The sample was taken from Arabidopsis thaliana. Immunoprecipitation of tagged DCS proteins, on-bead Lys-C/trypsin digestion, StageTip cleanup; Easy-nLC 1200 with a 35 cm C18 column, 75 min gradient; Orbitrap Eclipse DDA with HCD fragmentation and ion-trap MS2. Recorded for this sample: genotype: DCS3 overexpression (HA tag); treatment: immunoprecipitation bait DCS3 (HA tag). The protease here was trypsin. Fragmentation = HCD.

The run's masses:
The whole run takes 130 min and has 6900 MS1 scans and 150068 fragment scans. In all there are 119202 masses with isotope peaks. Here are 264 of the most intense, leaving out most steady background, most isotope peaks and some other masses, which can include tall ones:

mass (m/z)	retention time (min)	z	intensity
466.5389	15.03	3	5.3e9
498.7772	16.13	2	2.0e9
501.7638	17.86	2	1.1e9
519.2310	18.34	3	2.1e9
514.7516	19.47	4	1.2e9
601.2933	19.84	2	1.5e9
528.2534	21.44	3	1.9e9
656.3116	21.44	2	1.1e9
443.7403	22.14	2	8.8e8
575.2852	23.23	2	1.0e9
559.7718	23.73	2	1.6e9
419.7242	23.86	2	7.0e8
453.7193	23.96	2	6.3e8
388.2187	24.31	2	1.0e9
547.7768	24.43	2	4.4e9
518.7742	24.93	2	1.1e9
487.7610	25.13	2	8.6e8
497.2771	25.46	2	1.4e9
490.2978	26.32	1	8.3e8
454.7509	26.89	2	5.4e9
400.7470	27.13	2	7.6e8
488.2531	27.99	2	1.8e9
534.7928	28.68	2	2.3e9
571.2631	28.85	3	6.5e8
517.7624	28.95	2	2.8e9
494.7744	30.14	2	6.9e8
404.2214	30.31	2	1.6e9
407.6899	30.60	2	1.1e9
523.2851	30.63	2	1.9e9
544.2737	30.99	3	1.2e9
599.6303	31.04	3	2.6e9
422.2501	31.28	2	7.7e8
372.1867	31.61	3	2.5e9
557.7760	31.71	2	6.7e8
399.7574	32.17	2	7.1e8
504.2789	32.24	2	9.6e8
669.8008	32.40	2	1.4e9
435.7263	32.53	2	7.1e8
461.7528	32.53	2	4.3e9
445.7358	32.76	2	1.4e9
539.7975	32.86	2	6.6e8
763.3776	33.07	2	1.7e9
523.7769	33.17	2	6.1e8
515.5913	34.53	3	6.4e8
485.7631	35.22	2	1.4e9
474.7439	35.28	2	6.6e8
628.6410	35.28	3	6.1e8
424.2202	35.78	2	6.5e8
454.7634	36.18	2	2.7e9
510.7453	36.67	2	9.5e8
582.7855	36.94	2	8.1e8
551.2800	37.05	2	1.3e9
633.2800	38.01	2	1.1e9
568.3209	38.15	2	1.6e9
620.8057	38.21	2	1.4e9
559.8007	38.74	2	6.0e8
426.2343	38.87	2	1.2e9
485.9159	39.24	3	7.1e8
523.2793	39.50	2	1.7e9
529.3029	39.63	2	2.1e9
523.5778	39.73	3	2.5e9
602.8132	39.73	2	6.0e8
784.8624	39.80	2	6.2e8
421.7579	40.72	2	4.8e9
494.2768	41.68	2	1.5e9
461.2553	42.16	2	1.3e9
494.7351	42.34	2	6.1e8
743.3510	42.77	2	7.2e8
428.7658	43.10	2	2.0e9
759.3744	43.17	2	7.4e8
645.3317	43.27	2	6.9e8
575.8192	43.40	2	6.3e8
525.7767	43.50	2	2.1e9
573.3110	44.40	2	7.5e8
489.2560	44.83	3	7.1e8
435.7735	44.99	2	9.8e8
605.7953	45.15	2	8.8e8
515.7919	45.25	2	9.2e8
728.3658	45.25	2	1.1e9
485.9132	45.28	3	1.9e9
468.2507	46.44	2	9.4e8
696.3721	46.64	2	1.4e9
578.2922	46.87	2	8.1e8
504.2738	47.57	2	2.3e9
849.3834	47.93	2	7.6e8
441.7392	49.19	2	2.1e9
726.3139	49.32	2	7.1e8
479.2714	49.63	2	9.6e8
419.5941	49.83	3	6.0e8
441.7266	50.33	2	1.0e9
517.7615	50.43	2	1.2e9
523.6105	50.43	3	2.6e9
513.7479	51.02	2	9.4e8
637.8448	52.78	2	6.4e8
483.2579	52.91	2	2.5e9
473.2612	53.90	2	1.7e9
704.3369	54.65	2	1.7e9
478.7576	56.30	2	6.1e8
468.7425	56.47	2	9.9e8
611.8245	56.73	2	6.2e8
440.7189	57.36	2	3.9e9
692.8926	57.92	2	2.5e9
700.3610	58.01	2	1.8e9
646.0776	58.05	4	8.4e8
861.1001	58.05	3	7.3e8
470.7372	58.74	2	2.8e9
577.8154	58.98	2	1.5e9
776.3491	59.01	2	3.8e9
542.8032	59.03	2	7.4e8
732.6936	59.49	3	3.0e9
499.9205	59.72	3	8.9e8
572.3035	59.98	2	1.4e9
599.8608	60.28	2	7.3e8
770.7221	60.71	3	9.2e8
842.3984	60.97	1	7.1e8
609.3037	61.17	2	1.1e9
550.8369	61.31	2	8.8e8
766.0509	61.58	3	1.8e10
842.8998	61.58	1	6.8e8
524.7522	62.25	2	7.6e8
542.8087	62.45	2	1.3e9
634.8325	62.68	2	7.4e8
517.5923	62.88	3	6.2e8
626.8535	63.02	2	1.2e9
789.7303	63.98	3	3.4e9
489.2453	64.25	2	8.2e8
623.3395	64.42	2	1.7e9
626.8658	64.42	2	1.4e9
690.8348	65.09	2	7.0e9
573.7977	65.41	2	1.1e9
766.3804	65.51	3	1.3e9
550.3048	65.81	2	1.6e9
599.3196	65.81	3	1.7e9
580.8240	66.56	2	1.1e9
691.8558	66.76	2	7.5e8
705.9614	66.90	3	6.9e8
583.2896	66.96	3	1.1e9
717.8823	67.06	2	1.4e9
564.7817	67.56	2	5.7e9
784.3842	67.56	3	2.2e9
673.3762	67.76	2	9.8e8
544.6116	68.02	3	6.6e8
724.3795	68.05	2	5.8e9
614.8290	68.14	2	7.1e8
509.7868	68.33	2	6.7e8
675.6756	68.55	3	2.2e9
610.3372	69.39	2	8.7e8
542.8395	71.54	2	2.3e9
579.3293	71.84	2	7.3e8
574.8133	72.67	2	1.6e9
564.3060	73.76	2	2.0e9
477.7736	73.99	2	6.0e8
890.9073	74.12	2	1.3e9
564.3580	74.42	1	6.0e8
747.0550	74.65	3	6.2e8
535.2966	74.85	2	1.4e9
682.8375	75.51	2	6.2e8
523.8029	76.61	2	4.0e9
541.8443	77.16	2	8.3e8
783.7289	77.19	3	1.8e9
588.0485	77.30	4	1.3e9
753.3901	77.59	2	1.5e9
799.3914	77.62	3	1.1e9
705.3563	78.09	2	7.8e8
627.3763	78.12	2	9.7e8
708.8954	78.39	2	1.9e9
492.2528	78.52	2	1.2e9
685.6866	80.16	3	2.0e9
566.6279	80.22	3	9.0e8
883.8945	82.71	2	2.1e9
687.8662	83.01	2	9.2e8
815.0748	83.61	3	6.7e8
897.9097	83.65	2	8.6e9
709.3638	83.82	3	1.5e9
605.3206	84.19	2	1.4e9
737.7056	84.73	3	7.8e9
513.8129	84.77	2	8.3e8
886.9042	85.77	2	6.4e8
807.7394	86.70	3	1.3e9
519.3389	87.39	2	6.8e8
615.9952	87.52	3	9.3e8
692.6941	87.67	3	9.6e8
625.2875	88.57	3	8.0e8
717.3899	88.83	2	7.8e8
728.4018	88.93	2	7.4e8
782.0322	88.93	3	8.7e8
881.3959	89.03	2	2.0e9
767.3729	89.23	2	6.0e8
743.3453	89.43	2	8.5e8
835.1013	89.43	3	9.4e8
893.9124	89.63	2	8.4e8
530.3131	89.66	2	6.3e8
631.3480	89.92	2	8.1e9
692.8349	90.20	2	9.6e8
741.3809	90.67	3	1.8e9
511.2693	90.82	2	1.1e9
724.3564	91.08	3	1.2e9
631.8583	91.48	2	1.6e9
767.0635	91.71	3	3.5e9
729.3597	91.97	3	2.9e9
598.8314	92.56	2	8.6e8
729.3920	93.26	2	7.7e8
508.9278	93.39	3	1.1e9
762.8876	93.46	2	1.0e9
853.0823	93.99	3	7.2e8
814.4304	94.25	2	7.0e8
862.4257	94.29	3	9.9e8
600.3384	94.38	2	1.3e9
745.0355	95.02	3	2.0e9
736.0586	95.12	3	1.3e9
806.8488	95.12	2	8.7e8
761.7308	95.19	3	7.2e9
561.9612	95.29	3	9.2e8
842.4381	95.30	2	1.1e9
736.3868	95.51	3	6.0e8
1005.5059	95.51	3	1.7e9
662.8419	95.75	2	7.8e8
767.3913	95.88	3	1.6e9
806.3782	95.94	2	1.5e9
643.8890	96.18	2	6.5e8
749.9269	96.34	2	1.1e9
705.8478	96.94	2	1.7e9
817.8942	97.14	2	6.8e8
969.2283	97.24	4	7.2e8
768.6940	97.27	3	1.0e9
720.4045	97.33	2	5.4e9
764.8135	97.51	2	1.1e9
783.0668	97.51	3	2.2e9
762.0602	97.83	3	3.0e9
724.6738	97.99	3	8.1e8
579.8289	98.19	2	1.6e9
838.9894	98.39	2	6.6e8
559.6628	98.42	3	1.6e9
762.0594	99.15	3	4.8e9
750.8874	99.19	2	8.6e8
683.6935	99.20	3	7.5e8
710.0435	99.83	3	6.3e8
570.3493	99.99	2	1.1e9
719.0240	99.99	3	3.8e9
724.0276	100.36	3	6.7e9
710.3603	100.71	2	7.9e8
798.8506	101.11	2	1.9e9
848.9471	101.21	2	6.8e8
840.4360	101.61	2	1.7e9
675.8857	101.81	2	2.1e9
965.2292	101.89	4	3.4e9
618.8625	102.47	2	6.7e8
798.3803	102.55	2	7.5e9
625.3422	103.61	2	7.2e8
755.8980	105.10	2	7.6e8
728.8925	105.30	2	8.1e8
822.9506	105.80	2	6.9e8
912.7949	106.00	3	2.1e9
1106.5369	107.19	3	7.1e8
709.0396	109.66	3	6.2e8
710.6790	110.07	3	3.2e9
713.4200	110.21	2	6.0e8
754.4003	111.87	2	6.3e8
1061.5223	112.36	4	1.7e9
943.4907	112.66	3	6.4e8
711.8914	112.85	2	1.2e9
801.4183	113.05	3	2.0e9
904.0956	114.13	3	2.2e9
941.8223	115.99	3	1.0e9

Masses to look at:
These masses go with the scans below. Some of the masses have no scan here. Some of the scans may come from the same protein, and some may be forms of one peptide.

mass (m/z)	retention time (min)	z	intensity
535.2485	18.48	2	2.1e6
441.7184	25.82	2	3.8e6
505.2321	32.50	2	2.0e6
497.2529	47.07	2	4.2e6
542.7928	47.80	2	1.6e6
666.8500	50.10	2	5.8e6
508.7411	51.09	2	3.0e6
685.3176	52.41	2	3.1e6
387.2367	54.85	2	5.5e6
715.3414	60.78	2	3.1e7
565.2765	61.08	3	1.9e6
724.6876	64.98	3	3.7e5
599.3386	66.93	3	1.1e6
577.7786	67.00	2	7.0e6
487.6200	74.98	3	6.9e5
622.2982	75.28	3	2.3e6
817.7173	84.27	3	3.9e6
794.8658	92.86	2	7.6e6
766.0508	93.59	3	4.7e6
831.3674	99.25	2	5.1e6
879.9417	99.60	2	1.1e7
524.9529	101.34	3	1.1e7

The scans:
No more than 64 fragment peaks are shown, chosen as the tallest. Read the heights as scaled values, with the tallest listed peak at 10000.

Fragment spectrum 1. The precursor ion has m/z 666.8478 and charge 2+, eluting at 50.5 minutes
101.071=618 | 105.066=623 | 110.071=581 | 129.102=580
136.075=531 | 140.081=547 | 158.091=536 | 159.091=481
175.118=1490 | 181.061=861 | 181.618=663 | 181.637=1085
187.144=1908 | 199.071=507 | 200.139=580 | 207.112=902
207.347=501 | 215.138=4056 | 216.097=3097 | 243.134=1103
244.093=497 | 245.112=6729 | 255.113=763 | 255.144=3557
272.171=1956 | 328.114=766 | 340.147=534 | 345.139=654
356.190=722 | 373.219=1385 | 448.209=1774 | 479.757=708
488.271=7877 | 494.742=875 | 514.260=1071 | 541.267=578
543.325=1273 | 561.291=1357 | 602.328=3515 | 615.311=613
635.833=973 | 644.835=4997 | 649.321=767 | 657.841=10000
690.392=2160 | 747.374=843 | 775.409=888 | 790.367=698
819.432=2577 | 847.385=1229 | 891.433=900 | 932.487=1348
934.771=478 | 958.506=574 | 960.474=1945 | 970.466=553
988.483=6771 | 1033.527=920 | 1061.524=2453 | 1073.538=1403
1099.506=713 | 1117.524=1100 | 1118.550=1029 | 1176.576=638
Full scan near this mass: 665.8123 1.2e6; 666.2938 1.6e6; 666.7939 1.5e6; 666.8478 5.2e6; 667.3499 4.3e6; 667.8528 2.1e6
Hits:
1. EIDREFGITPR (99%)
From: Replicase polyprotein 1ab protein (AXX17_At2g42460, A0A178VWG8)
Explained peaks: 158.091 [y1-17], 175.118 [y1], 215.138 [a2], 243.134 [b2], 255.144 [y2-17], 272.171 [y2], 340.147 [b3-18], 356.190 [y3-17], 373.219 [y3], 479.757 [y8-17^2], 488.271 [y8^2], 514.260 [b4], 543.325 [y5], 602.328 [y10^2], 657.841 [p-18^2], 690.392 [y6], 790.367 [b6], 819.432 [y7], 847.385 [b7], 932.487 [a8], 958.506 [y8-17], 960.474 [b8], 1033.527 [a9], 1061.524 [b9], 1073.538 [y9-17]

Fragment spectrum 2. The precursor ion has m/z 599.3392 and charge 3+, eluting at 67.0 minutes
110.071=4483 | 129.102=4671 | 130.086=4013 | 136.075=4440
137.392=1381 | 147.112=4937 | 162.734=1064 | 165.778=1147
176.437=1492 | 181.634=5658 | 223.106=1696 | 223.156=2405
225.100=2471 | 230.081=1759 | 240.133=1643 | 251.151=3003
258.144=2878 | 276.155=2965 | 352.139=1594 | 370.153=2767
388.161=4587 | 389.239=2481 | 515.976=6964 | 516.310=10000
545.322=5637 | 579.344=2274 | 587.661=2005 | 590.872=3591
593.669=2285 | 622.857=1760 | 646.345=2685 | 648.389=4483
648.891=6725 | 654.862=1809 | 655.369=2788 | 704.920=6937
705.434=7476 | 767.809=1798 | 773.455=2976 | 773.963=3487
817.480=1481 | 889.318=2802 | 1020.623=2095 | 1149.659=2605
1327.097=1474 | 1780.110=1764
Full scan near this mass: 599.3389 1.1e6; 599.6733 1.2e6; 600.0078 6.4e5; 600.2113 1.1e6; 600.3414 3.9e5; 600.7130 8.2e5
Hits:
1. YSHLDIAGRPVVVLEK (99%)
From: Dolichyl-diphosphooligosaccharide--protein glycosyltransferase subunit 1A (OST1A, Q9SFX3)
Explained peaks: 110.071 [immonium H], 129.102 [y1-18], 130.086 [y1-17], 136.075 [immonium Y], 147.112 [y1], 223.106 [a2], 258.144 [y2-18], 276.155 [y2], 370.153 [b3-18], 388.161 [b3], 389.239 [y3], 515.976 [y14^3], 516.310 [y14^3 iso1], 590.872 [y11^2], 593.669 [p-17^3], 646.345 [b12-17^2], 648.389 [y12^2], 648.891 [y12^2 iso1], 654.862 [b12^2], 655.369 [b12^2 iso1], 704.920 [y13^2], 773.455 [y14^2], 773.963 [y14^2 iso1]

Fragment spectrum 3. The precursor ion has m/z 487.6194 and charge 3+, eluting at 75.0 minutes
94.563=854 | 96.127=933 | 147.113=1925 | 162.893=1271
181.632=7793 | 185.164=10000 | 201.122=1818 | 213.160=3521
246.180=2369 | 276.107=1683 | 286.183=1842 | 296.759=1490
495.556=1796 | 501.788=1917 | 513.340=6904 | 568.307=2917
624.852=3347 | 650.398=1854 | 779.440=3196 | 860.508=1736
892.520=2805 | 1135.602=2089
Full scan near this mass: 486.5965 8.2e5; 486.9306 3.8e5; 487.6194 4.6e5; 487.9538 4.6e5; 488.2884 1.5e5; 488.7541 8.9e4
Hits:
1. IVLDQLEHPGIVK (99%)
From: 3-phosphoinositide-dependent protein kinase 2 (PDPK2, Q4V3C8)
Explained peaks: 147.113 [y1], 185.164 [a2], 213.160 [b2], 246.180 [y2], 501.788 [y9-18^2], 513.340 [y5], 568.307 [y10^2], 624.852 [y11^2], 650.398 [y6], 779.440 [y7], 892.520 [y8], 1135.602 [y10]

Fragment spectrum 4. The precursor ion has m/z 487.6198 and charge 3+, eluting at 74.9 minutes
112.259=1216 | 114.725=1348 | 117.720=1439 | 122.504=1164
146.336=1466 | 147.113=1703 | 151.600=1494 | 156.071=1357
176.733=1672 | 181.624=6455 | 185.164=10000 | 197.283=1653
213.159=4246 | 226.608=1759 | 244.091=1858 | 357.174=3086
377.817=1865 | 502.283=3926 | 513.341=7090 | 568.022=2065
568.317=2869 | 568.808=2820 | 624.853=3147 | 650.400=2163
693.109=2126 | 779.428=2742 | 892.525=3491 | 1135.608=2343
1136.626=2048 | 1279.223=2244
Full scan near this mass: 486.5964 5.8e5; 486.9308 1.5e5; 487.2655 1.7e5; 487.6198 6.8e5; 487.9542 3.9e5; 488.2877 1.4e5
The same precursor as scan 3 and at about the same time. Shared peaks include scan 3's y1, y5, y6, y7, y8, y10, y10^2 and y11^2.
Hits:
1. IVLDQLEHPGIVK (99%)
From: 3-phosphoinositide-dependent protein kinase 2 (PDPK2, Q4V3C8)
Explained peaks: 147.113 [y1], 185.164 [a2], 213.159 [b2], 244.091 [int DQ], 357.174 [int LDQ], 502.283 [y9-17^2], 513.341 [y5], 568.317 [y10^2], 624.853 [y11^2], 650.400 [y6], 779.428 [y7], 892.525 [y8], 1135.608 [y10]

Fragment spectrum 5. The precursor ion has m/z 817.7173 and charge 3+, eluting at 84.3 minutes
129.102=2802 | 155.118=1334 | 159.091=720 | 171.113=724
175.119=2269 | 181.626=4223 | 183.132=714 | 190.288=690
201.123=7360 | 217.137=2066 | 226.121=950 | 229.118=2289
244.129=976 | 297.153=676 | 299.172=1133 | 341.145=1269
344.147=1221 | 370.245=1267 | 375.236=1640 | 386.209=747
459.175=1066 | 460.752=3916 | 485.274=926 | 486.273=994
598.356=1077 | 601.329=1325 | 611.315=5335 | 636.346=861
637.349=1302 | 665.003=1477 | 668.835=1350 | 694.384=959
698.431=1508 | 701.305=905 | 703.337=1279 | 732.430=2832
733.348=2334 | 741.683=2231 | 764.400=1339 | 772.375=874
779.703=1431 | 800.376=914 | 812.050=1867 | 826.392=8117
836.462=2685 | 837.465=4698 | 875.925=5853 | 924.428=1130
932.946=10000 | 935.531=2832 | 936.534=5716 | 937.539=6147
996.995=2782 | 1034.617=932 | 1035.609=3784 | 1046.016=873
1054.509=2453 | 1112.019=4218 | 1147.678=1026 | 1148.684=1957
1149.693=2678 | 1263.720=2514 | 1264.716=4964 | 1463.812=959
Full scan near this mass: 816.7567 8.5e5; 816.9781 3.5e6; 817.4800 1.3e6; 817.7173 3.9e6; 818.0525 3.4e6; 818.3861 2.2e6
Hits:
1. DLDDKNVWEDSVDRYPELSR (99%)
From: 3-ketoacyl-CoA synthase 19 (KCS19, Q9LZ72)
Explained peaks: 159.091 [immonium W], 175.119 [y1], 201.123 [a2], 229.118 [b2], 244.129 [y4-17^2], 344.147 [b3], 375.236 [y3], 459.175 [b4], 460.752 [y7^2], 486.273 [y4-18], 601.329 [y5], 611.315 [y10^2], 668.835 [y11^2], 701.305 [b6], 703.337 [y17^3], 733.348 [y12^2], 741.683 [y18^3], 764.400 [y6], 800.376 [b7], 812.050 [p-17^3], 826.392 [y13^2], 875.925 [y14^2], 924.428 [y15-17^2], 932.946 [y15^2], 996.995 [y16^2], 1054.509 [y17^2], 1112.019 [y18^2]

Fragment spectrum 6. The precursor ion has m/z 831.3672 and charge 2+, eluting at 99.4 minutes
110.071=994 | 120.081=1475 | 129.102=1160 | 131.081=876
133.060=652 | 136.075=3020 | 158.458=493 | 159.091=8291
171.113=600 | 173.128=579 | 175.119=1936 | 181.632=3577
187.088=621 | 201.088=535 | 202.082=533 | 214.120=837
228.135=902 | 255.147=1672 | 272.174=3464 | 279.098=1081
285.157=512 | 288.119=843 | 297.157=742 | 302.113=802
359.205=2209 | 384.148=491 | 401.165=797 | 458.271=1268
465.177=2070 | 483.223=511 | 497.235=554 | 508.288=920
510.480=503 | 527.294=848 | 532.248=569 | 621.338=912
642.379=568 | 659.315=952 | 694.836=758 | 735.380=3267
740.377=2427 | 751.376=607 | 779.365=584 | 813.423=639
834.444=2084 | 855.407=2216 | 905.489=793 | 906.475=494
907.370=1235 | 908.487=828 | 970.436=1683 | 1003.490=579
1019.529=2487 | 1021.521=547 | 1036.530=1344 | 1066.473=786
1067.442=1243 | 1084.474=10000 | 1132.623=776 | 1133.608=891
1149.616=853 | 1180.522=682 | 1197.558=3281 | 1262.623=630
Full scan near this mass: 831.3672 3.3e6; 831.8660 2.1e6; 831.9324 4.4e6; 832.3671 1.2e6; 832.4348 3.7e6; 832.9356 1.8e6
Hits:
1. YDWINDDTMSFVR (99%)
From: 3-ketoacyl-CoA synthase 19 (KCS19, Q9LZ72)
Explained peaks: 120.081 [immonium F], 136.075 [immonium Y], 159.091 [immonium W], 175.119 [y1], 228.135 [int IN], 279.098 [b2], 302.113 [int DW], 465.177 [b3], 508.288 [y4], 740.377 [y6], 855.407 [y7], 970.436 [y8], 1067.442 [y9-17], 1084.474 [y9], 1180.522 [y10-17], 1197.558 [y10]
Further peaks fit a co-eluting peptide: SAEYM(ox)THAPLGSLNSVGGVATEINAVNYVSPR (4+, m/z 830.91): 272.174 [y2], 288.119 [b3], 359.205 [y3], 458.271 [y4], 621.338 [y5], 735.380 [y6], 834.444 [y7], 905.489 [y8], 1019.529 [y9]

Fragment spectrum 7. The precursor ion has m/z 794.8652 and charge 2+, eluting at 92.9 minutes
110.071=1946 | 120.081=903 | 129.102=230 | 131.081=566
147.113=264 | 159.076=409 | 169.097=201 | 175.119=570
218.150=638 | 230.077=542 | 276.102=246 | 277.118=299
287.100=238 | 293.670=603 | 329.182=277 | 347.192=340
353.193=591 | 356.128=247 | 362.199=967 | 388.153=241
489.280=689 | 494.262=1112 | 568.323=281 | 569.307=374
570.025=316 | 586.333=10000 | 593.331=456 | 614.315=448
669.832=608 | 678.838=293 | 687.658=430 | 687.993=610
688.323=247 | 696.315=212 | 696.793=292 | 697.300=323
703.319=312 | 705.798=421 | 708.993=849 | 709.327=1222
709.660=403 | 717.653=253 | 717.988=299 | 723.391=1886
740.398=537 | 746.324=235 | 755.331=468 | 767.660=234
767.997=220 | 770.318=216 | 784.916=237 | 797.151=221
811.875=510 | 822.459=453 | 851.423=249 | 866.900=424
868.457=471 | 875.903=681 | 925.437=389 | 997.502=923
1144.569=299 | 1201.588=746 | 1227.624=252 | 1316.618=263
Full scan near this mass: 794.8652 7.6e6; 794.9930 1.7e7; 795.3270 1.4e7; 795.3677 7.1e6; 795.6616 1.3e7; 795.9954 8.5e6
Hits:
1. SANDGFEQFVFEAK (99%)
From: Replicase polyprotein 1ab protein (AXX17_At2g42460, A0A178VWG8)
Explained peaks: 120.081 [immonium F], 129.102 [y1-18], 131.081 [a2], 147.113 [y1], 159.076 [b2], 218.150 [y2], 287.100 [int NDG], 329.182 [y3-18], 347.192 [y3], 494.262 [y4], 593.331 [y5], 740.398 [y6], 851.423 [y7-17], 868.457 [y7], 997.502 [y8], 1144.569 [y9], 1201.588 [y10], 1316.618 [y11]

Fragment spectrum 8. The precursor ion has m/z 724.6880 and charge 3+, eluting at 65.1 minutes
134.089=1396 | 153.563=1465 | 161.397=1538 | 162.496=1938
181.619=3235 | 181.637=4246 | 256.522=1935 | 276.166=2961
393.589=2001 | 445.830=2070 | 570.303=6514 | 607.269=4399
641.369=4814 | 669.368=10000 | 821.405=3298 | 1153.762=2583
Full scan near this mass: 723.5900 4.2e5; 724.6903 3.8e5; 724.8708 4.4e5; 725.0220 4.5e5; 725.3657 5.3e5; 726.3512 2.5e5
Hits:
1. RADLNVPLDDNQTITDDTR (90%)
From: Phosphoglycerate kinase 1, chloroplastic (PGK1, Q9LD57)
Explained peaks: 276.166 [y2], 570.303 [b5], 607.269 [y5], 669.368 [b6], 821.405 [y7]

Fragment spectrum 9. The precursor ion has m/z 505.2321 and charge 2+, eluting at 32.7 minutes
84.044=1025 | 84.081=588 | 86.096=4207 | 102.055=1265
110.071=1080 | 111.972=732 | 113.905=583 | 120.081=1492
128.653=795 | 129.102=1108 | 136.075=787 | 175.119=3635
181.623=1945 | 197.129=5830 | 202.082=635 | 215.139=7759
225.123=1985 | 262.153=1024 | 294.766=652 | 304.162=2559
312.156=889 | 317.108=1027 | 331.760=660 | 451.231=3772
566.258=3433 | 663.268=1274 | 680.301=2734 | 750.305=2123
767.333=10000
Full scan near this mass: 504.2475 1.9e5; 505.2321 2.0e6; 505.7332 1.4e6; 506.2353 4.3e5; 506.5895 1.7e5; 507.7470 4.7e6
Hits:
1. ELSNDFER (98%)
From: Annexin D1 (ANN1, Q9SYT0)
Explained peaks: 84.044 [immonium E-18], 86.096 [immonium L/I], 102.055 [a1], 120.081 [immonium F], 175.119 [y1], 202.082 [int SN], 215.139 [a2], 225.123 [b2-18], 304.162 [y2], 312.156 [b3-18], 317.108 [int SND], 451.231 [y3], 566.258 [y4], 663.268 [y5-17], 680.301 [y5], 750.305 [y6-17], 767.333 [y6]

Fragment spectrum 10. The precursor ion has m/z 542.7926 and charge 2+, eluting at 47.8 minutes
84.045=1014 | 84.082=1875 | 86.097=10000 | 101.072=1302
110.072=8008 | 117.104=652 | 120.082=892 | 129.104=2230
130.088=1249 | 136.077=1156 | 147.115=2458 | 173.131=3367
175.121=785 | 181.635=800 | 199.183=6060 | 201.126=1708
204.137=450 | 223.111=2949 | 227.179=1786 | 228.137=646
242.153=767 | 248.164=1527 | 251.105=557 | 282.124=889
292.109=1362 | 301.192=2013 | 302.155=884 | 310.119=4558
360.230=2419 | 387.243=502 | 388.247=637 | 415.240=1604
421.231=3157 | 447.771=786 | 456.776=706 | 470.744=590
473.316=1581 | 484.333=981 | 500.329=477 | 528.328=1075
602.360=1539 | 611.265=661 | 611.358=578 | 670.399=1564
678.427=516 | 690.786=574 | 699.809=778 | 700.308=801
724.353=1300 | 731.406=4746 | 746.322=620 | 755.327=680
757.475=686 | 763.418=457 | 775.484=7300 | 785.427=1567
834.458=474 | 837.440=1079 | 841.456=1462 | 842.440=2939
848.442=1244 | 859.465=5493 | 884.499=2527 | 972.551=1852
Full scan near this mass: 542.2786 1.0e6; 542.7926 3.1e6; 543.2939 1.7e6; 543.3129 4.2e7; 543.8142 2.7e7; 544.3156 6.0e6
Hits:
1. DGHPGFLLTK (99%)
From: 3-ketoacyl-CoA synthase 19 (KCS19, Q9LZ72)
Explained peaks: 84.082 [immonium K-17], 86.097 [immonium L/I], 110.072 [immonium H], 120.082 [immonium F], 129.104 [y1-18], 130.088 [y1-17], 147.115 [y1], 248.164 [y2], 282.124 [a3], 292.109 [b3-18], 302.155 [int PGF], 310.119 [b3], 388.247 [y7^2], 415.240 [int PGFL], 447.771 [y8-18^2], 456.776 [y8^2], 528.328 [int PGFLL], 611.265 [b6], 678.427 [y6], 724.353 [b7], 757.475 [y7-18], 775.484 [y7], 837.440 [b8]
Further peaks fit a co-eluting peptide: ILQEEIGGVK (2+, m/z 543.31): 227.179 [b2], 360.230 [y4], 473.316 [y5], 602.360 [y6], 731.406 [y7], 859.465 [y8], 972.551 [y9]

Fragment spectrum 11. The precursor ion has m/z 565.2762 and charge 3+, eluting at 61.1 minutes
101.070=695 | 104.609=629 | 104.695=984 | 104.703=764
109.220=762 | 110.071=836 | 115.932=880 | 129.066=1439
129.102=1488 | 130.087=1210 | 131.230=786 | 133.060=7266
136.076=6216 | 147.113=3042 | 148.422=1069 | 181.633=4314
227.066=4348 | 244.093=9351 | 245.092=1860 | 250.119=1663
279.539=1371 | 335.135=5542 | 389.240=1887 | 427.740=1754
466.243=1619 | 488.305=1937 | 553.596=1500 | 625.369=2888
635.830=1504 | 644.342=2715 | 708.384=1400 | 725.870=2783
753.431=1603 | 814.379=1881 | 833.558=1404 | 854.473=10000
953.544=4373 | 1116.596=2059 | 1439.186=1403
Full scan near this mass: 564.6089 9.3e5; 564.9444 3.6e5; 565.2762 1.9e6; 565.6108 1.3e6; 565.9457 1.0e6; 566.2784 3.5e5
Hits:
1. DQYGNYVTQHVLEK (99%)
From: Pumilio homolog 6, chloroplastic (APUM6, Q9C5E7)
Explained peaks: 101.070 [immonium Q], 110.071 [immonium H], 129.102 [y1-18], 130.087 [y1-17], 136.076 [immonium Y], 147.113 [y1], 227.066 [b2-17], 244.093 [b2], 335.135 [int YGN], 389.240 [y3], 427.740 [y7^2], 466.243 [int VTQH], 488.305 [y4], 625.369 [y5], 635.830 [y11-17^2], 644.342 [y11^2], 725.870 [y12^2], 753.431 [y6], 854.473 [y7], 953.544 [y8], 1116.596 [y9]

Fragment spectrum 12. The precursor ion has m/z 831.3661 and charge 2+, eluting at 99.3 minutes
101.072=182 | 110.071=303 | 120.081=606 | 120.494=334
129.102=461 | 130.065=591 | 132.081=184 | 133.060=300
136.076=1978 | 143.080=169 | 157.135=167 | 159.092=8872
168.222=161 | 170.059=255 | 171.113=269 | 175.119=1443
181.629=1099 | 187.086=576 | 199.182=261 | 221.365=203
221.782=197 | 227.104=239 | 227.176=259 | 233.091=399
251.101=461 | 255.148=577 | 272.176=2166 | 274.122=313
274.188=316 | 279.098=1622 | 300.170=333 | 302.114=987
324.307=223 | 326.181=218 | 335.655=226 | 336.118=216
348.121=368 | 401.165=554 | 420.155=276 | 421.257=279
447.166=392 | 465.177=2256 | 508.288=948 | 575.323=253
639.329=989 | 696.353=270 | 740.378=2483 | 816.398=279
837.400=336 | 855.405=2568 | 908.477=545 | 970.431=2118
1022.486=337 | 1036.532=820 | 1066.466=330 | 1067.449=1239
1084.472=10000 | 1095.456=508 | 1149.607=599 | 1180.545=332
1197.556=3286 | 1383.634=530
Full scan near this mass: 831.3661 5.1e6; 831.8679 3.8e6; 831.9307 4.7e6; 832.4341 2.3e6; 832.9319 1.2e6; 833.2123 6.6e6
The same precursor as scan 6 and at about the same time. The peaks in common include that scan's b3, y1, y4, y6, y7, y8, y9 and y10.
Hits:
1. YDWINDDTMSFVR (99%)
From: 3-ketoacyl-CoA synthase 19 (KCS19, Q9LZ72)
Explained peaks: 120.081 [immonium F], 136.076 [immonium Y], 159.092 [immonium W], 175.119 [y1], 251.101 [a2], 272.176 [int WI-28], 274.188 [y2], 279.098 [b2], 300.170 [int WI], 302.114 [int DW], 348.121 [int DTM], 421.257 [y3], 447.166 [b3-18], 465.177 [b3], 508.288 [y4], 639.329 [y5], 740.378 [y6], 837.400 [y7-18], 855.405 [y7], 970.431 [y8], 1066.466 [y9-18], 1067.449 [y9-17], 1084.472 [y9], 1197.556 [y10], 1383.634 [y11]

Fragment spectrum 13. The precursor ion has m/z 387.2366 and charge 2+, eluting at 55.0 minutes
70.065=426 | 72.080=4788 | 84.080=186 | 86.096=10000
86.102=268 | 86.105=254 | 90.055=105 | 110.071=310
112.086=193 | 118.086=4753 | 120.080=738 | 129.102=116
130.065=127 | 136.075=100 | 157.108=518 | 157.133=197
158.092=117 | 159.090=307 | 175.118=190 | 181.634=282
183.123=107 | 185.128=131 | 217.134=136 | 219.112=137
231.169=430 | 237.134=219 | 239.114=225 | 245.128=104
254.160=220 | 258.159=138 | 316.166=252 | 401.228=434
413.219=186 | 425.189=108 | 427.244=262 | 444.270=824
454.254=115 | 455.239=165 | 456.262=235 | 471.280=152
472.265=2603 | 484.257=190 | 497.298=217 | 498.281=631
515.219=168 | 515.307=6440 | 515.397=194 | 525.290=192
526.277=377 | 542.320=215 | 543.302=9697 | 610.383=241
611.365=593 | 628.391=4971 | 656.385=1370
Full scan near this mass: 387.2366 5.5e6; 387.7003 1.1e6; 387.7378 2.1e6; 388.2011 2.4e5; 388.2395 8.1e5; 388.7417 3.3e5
Hits:
1. RPFAAIV (95%)
From: Phosphoglycerate kinase 1, chloroplastic (PGK1, Q9LD57) (or a close relative)
Explained peaks: 70.065 [immonium P], 72.080 [immonium V], 86.096 [immonium L/I], 112.086 [immonium R-17], 118.086 [y1], 120.080 [immonium F], 157.133 [int AI-28], 185.128 [int AI], 217.134 [int PF-28], 219.112 [int FA], 231.169 [y2], 237.134 [b2-17], 245.128 [int PF], 254.160 [b2], 316.166 [int PFA], 401.228 [b3], 444.270 [a4], 454.254 [b4-18], 455.239 [b4-17], 472.265 [b4], 515.307 [a5], 525.290 [b5-18], 526.277 [b5-17], 543.302 [b5], 628.391 [a6], 656.385 [b6]

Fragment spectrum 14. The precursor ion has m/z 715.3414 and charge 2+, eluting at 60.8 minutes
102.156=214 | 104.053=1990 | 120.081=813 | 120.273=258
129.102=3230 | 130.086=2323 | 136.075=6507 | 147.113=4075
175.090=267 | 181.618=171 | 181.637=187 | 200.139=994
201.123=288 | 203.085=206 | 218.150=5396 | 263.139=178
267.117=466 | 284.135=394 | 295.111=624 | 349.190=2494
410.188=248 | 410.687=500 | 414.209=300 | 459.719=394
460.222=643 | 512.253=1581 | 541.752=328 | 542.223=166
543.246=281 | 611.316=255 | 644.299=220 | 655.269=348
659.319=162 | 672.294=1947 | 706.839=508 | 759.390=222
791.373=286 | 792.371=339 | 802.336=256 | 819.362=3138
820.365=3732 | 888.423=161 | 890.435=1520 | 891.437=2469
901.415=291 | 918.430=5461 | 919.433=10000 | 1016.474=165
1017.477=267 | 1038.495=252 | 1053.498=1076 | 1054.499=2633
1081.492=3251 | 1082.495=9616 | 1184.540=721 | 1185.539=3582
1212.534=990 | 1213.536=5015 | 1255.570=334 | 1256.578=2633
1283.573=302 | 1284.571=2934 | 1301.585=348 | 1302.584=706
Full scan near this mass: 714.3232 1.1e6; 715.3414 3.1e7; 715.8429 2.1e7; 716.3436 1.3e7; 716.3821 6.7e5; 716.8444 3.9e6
Hits:
1. (ac)-ASGREEFVYMAK (99%)
From: 14-3-3-like protein GF14 omega (GRF2, Q01525)
Explained peaks: 104.053 [immonium M], 120.081 [immonium F], 129.102 [y1-18], 130.086 [y1-17], 136.075 [immonium Y], 147.113 [y1], 175.090 [int MA-28], 200.139 [y2-18], 201.123 [y2-17], 203.085 [int MA], 218.150 [y2], 263.139 [int VY], 267.117 [int YM-28], 295.111 [int YM], 349.190 [y3], 410.188 [b7^2], 414.209 [b4], 459.719 [b8^2], 512.253 [y4], 543.246 [b5], 611.316 [y5], 644.299 [a6], 655.269 [b6-17], 672.294 [b6], 791.373 [a7], 802.336 [b7-17], 819.362 [b7], 890.435 [a8], 918.430 [b8], 1016.474 [y8], 1053.498 [a9], 1081.492 [b9], 1184.540 [a10], 1212.534 [b10], 1255.570 [a11], 1283.573 [b11]

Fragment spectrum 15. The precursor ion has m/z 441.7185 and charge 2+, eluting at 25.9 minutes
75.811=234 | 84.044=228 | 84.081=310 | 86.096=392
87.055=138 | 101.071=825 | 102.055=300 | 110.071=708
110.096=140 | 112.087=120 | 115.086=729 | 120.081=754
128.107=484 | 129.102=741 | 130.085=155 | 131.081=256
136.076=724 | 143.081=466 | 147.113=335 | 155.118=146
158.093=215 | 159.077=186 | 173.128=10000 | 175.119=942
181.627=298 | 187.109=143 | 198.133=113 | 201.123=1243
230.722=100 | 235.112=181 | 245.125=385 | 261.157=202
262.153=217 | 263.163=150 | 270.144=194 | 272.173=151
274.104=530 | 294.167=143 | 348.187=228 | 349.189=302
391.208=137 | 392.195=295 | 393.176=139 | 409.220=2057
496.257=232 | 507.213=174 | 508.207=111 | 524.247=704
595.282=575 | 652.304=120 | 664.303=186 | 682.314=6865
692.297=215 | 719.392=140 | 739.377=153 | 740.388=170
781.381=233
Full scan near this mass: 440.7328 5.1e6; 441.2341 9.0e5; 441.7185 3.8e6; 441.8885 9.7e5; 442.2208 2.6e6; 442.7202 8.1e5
Hits:
1. TVSADFSR (99%)
From: Replicase polyprotein 1ab protein (AXX17_At2g42460, A0A178VWG8)
Explained peaks: 112.087 [immonium R-17], 120.081 [immonium F], 131.081 [int SA-28], 158.093 [y1-17], 159.077 [int SA], 173.128 [a2], 175.119 [y1], 187.109 [int VS], 201.123 [b2], 245.125 [y2-17], 262.153 [y2], 270.144 [b3-18], 274.104 [int SAD], 391.208 [y3-18], 392.195 [y3-17], 409.220 [y3], 524.247 [y4], 595.282 [y5], 664.303 [y6-18], 682.314 [y6], 781.381 [y7]

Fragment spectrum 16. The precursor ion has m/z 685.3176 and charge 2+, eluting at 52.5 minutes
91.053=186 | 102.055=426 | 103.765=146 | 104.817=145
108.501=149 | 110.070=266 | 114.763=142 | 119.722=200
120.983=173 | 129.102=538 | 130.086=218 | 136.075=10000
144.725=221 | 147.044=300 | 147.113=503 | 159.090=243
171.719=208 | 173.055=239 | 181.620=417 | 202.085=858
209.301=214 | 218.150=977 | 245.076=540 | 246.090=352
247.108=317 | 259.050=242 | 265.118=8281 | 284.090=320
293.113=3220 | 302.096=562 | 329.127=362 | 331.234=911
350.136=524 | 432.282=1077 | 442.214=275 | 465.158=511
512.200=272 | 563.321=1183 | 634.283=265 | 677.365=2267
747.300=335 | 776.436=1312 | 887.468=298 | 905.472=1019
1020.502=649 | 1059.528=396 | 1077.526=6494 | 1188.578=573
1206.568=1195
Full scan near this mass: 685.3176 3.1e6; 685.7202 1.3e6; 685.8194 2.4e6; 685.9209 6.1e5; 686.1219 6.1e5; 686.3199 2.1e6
Hits:
1. YEGDEVNMTLAK (99%)
From: Annexin D1 (ANN1, Q9SYT0)
Explained peaks: 102.055 [immonium E], 129.102 [y1-18], 130.086 [y1-17], 136.075 [immonium Y], 147.113 [y1], 173.055 [int GD], 218.150 [y2], 245.076 [int DE], 246.090 [int NM], 265.118 [a2], 284.090 [int EGD-18], 293.113 [b2], 302.096 [int EGD], 331.234 [y3], 350.136 [b3], 432.282 [y4], 465.158 [b4], 563.321 [y5], 677.365 [y6], 776.436 [y7], 887.468 [y8-18], 905.472 [y8], 1020.502 [y9], 1077.526 [y10], 1206.568 [y11]

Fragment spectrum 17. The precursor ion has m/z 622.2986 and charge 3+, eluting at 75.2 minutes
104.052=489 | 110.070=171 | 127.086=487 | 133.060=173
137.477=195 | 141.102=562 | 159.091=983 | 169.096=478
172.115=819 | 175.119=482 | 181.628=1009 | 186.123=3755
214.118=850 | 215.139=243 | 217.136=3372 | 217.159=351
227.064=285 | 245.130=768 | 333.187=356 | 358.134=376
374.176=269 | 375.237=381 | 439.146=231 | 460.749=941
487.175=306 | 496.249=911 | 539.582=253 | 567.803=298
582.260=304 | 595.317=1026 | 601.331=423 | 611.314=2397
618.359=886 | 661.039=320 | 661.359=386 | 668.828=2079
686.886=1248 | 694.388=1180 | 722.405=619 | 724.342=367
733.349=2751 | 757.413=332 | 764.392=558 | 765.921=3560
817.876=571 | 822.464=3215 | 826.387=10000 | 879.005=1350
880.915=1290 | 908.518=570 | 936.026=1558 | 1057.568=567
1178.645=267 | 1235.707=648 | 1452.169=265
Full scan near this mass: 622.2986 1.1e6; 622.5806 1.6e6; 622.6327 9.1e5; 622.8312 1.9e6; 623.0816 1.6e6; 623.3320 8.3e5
Relative to scan 5, the neutral mass is about 586.26 Da lighter. Recurring here: that scan's y3, y5, y6, y7^2, y10^2, y11^2, y12^2 and y13^2. Moved by the same mass: scan 5's b7 to 214.118 (b2 here).
Hits:
1. NVWEDSVDRYPELSR (99%)
From: 3-ketoacyl-CoA synthase 19 (KCS19, Q9LZ72)
Explained peaks: 159.091 [immonium W], 175.119 [y1], 186.123 [a2], 214.118 [b2], 375.237 [y3], 460.749 [y7^2], 567.803 [y9^2], 601.331 [y5], 611.314 [y10^2], 668.828 [y11^2], 724.342 [y12-18^2], 733.349 [y12^2], 764.392 [y6], 817.876 [y13-17^2], 826.387 [y13^2]

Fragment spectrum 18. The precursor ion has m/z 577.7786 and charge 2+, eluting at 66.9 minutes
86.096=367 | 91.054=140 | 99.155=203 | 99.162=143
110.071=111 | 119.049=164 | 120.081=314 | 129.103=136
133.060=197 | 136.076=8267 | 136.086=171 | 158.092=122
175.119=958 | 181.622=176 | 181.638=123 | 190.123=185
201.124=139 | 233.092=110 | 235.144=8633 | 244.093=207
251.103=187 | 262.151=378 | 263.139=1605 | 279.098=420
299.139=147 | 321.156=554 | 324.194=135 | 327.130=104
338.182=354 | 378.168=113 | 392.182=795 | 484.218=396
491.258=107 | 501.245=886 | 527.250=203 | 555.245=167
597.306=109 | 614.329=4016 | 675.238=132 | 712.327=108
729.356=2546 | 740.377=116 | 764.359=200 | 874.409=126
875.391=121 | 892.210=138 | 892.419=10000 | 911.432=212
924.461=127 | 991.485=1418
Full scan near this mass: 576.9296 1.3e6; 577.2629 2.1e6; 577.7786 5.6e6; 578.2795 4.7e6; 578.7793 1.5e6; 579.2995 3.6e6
Hits:
1. YVYDLYYR (99%)
From: hypothetical protein (At4g21110, A0A384L3G1)
Explained peaks: 86.096 [immonium L/I], 136.076 [immonium Y], 158.092 [y1-17], 175.119 [y1], 235.144 [a2], 251.103 [int YD-28], 263.139 [b2], 279.098 [int YD], 321.156 [y2-17], 338.182 [y2], 378.168 [int VYD], 392.182 [int YDL], 484.218 [y3-17], 501.245 [y3], 555.245 [int YDLY], 597.306 [y4-17], 614.329 [y4], 712.327 [y5-17], 729.356 [y5], 874.409 [y6-18], 875.391 [y6-17], 892.419 [y6], 991.485 [y7]

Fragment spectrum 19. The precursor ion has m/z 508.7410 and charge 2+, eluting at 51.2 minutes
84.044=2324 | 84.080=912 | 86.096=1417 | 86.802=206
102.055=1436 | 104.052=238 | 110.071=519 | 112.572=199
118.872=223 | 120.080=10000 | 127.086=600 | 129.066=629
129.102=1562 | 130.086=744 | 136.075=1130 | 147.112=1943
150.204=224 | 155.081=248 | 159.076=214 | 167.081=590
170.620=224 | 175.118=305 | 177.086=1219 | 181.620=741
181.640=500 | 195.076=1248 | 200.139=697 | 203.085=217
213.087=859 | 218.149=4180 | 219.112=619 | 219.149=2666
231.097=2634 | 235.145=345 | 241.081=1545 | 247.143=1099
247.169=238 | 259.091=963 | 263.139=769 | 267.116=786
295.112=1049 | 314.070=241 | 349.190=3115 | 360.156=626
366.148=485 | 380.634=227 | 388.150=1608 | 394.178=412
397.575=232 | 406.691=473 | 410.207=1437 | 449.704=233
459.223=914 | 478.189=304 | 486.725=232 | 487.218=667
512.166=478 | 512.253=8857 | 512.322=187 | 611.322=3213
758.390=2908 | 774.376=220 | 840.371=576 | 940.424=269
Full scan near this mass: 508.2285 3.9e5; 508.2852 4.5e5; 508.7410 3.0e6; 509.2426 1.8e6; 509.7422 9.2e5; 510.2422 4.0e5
Relative to scan 14, the neutral mass is about 413.20 Da lighter. Recurring here: scan 14's y1, y2, y3, y4 and y5. Shifted by that mass: scan 14's b6 to 259.091 (b2 here).
Hits:
1. EEFVYMAK (99%)
From: 14-3-3-like protein GF14 omega (GRF2, Q01525)
Explained peaks: 84.044 [immonium E-18], 84.080 [immonium K-17], 102.055 [a1], 104.052 [immonium M], 120.080 [immonium F], 129.102 [y1-18], 130.086 [y1-17], 136.075 [immonium Y], 147.112 [y1], 200.139 [y2-18], 203.085 [int MA], 218.149 [y2], 219.149 [int FV-28], 231.097 [a2], 235.145 [int VY-28], 241.081 [b2-18], 247.143 [int FV], 259.091 [b2], 263.139 [int VY], 267.116 [int YM-28], 295.112 [int YM], 349.190 [y3], 366.148 [int YMA], 388.150 [b3-18], 394.178 [int VYM], 410.207 [int FVY], 487.218 [b4-18], 512.253 [y4], 611.322 [y5], 758.390 [y6]

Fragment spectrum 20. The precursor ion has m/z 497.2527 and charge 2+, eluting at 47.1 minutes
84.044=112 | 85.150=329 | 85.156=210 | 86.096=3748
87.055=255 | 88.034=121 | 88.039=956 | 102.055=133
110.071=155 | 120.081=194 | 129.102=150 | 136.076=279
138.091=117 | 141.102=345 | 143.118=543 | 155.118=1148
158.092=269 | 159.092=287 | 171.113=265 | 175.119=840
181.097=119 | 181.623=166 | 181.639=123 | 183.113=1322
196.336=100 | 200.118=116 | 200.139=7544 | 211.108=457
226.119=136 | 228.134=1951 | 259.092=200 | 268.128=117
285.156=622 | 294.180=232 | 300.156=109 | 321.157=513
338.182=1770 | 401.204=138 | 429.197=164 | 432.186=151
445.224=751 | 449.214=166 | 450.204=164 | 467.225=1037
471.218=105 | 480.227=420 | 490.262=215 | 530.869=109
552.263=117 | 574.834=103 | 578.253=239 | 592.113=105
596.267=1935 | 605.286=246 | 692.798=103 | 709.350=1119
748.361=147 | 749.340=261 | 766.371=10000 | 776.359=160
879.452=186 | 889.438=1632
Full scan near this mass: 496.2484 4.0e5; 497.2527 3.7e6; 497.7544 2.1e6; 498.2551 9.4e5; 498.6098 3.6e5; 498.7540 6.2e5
Hits:
1. NLGLEEYR (99%)
From: 3-ketoacyl-CoA synthase 19 (KCS19, Q9LZ72)
Explained peaks: 84.044 [immonium E-18], 86.096 [immonium L/I], 87.055 [a1], 102.055 [immonium E], 136.076 [immonium Y], 143.118 [int LG-28], 158.092 [y1-17], 171.113 [int LG], 175.119 [y1], 200.139 [a2], 211.108 [b2-17], 228.134 [b2], 259.092 [int EE], 268.128 [b3-17], 285.156 [b3], 300.156 [int GLE], 321.157 [y2-17], 338.182 [y2], 429.197 [int GLEE], 449.214 [y3-18], 467.225 [y3], 578.253 [y4-18], 596.267 [y4], 709.350 [y5], 748.361 [y6-18], 749.340 [y6-17], 766.371 [y6], 879.452 [y7]

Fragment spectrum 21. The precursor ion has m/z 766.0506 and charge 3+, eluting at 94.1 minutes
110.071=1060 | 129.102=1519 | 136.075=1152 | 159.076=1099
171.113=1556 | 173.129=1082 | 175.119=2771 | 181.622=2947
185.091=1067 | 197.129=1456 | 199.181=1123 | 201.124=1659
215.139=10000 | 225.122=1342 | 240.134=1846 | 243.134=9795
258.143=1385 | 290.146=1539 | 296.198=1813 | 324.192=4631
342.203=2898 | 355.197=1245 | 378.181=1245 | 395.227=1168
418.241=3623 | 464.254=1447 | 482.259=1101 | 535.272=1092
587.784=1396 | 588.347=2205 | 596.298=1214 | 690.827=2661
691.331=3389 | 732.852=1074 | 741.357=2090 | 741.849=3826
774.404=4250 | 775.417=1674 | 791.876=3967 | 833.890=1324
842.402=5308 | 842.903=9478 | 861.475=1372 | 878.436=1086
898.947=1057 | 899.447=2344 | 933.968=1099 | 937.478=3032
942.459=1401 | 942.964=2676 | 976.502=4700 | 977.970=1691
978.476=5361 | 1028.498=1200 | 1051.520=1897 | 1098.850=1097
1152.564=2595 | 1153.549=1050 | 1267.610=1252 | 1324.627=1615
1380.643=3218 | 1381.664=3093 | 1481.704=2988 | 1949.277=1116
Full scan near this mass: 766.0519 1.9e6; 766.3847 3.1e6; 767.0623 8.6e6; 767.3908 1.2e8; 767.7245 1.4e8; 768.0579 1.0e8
Hits: unknown

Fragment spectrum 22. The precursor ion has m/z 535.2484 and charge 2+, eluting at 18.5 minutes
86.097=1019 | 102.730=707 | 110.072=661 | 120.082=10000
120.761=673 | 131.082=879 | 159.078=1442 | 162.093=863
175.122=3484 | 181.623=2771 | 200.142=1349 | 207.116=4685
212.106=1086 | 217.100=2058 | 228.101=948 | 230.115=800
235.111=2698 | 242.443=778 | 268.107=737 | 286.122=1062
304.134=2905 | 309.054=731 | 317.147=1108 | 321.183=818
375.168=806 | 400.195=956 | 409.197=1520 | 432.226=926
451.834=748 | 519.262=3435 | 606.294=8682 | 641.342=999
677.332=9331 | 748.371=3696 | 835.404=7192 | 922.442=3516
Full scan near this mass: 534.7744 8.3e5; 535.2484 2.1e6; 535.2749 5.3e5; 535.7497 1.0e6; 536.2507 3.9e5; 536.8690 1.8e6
Hits:
1. FSSAASSAADR (99%)
From: Replicase polyprotein 1ab protein (AXX17_At2g42460, A0A178VWG8)
Explained peaks: 120.082 [immonium F], 131.082 [int SA-28], 159.078 [int SA], 175.122 [y1], 207.116 [a2], 212.106 [int SAA-18], 217.100 [b2-18], 230.115 [int SAA], 235.111 [b2], 304.134 [b3-18], 409.197 [y9-18^2], 432.226 [y4], 519.262 [y5], 606.294 [y6], 677.332 [y7], 748.371 [y8], 835.404 [y9], 922.442 [y10]

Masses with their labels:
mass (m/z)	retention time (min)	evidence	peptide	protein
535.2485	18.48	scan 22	FSSAASSAADR	Replicase polyprotein 1ab protein (A0A178VWG8)
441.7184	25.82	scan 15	TVSADFSR	Replicase polyprotein 1ab protein (A0A178VWG8)
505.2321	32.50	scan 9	ELSNDFER	ANN1
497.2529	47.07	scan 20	NLGLEEYR	KCS19
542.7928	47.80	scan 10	DGHPGFLLTK	KCS19
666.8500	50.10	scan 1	EIDREFGITPR	Replicase polyprotein 1ab protein (A0A178VWG8)
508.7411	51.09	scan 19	EEFVYMAK	GRF2
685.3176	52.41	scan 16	YEGDEVNMTLAK	ANN1
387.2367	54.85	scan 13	RPFAAIV	PGK1 (or a close relative)
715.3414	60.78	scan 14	(ac)-ASGREEFVYMAK	GRF2
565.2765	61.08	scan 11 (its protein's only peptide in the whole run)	DQYGNYVTQHVLEK	APUM6 (rests on one peptide)
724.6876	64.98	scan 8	RADLNVPLDDNQTITDDTR	PGK1
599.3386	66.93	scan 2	YSHLDIAGRPVVVLEK	OST1A
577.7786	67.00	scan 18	YVYDLYYR	hypothetical protein (A0A384L3G1)
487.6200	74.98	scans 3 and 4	IVLDQLEHPGIVK	PDPK2
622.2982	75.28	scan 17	NVWEDSVDRYPELSR	KCS19
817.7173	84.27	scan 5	DLDDKNVWEDSVDRYPELSR	KCS19
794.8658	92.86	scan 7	SANDGFEQFVFEAK	Replicase polyprotein 1ab protein (A0A178VWG8)
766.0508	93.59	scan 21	unlabelled	-
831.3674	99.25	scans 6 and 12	YDWINDDTMSFVR	KCS19
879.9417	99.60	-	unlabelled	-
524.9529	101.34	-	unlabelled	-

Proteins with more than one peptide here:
- Scans 1, 7, 15 and 22: 4 peptides of Replicase polyprotein 1ab protein (AXX17_At2g42460, A0A178VWG8). These scans cover residues 54-67, 83-93, 96-106 and 109-116 of its 250 residues.
- Scans 5, 6, 10, 12, 17 and 20: 5 peptides of 3-ketoacyl-CoA synthase 19 (KCS19, Q9LZ72). These scans cover residues 63-70, 269-278, 422-441 and 450-462 of its 464 residues.
- Scans 8 and 13: 2 peptides of Phosphoglycerate kinase 1, chloroplastic (PGK1, Q9LD57). These scans cover residues 98-116 and 267-273 of its 481 residues. 1 of the peptides could also come from a close relative.
- Scans 9 and 16: 2 peptides of Annexin D1 (ANN1, Q9SYT0). These scans cover residues 68-75 and 158-169 of its 317 residues.
- Scans 14 and 19: 2 peptides of 14-3-3-like protein GF14 omega (GRF2, Q01525). These scans cover residues 2-13 of its 259 residues.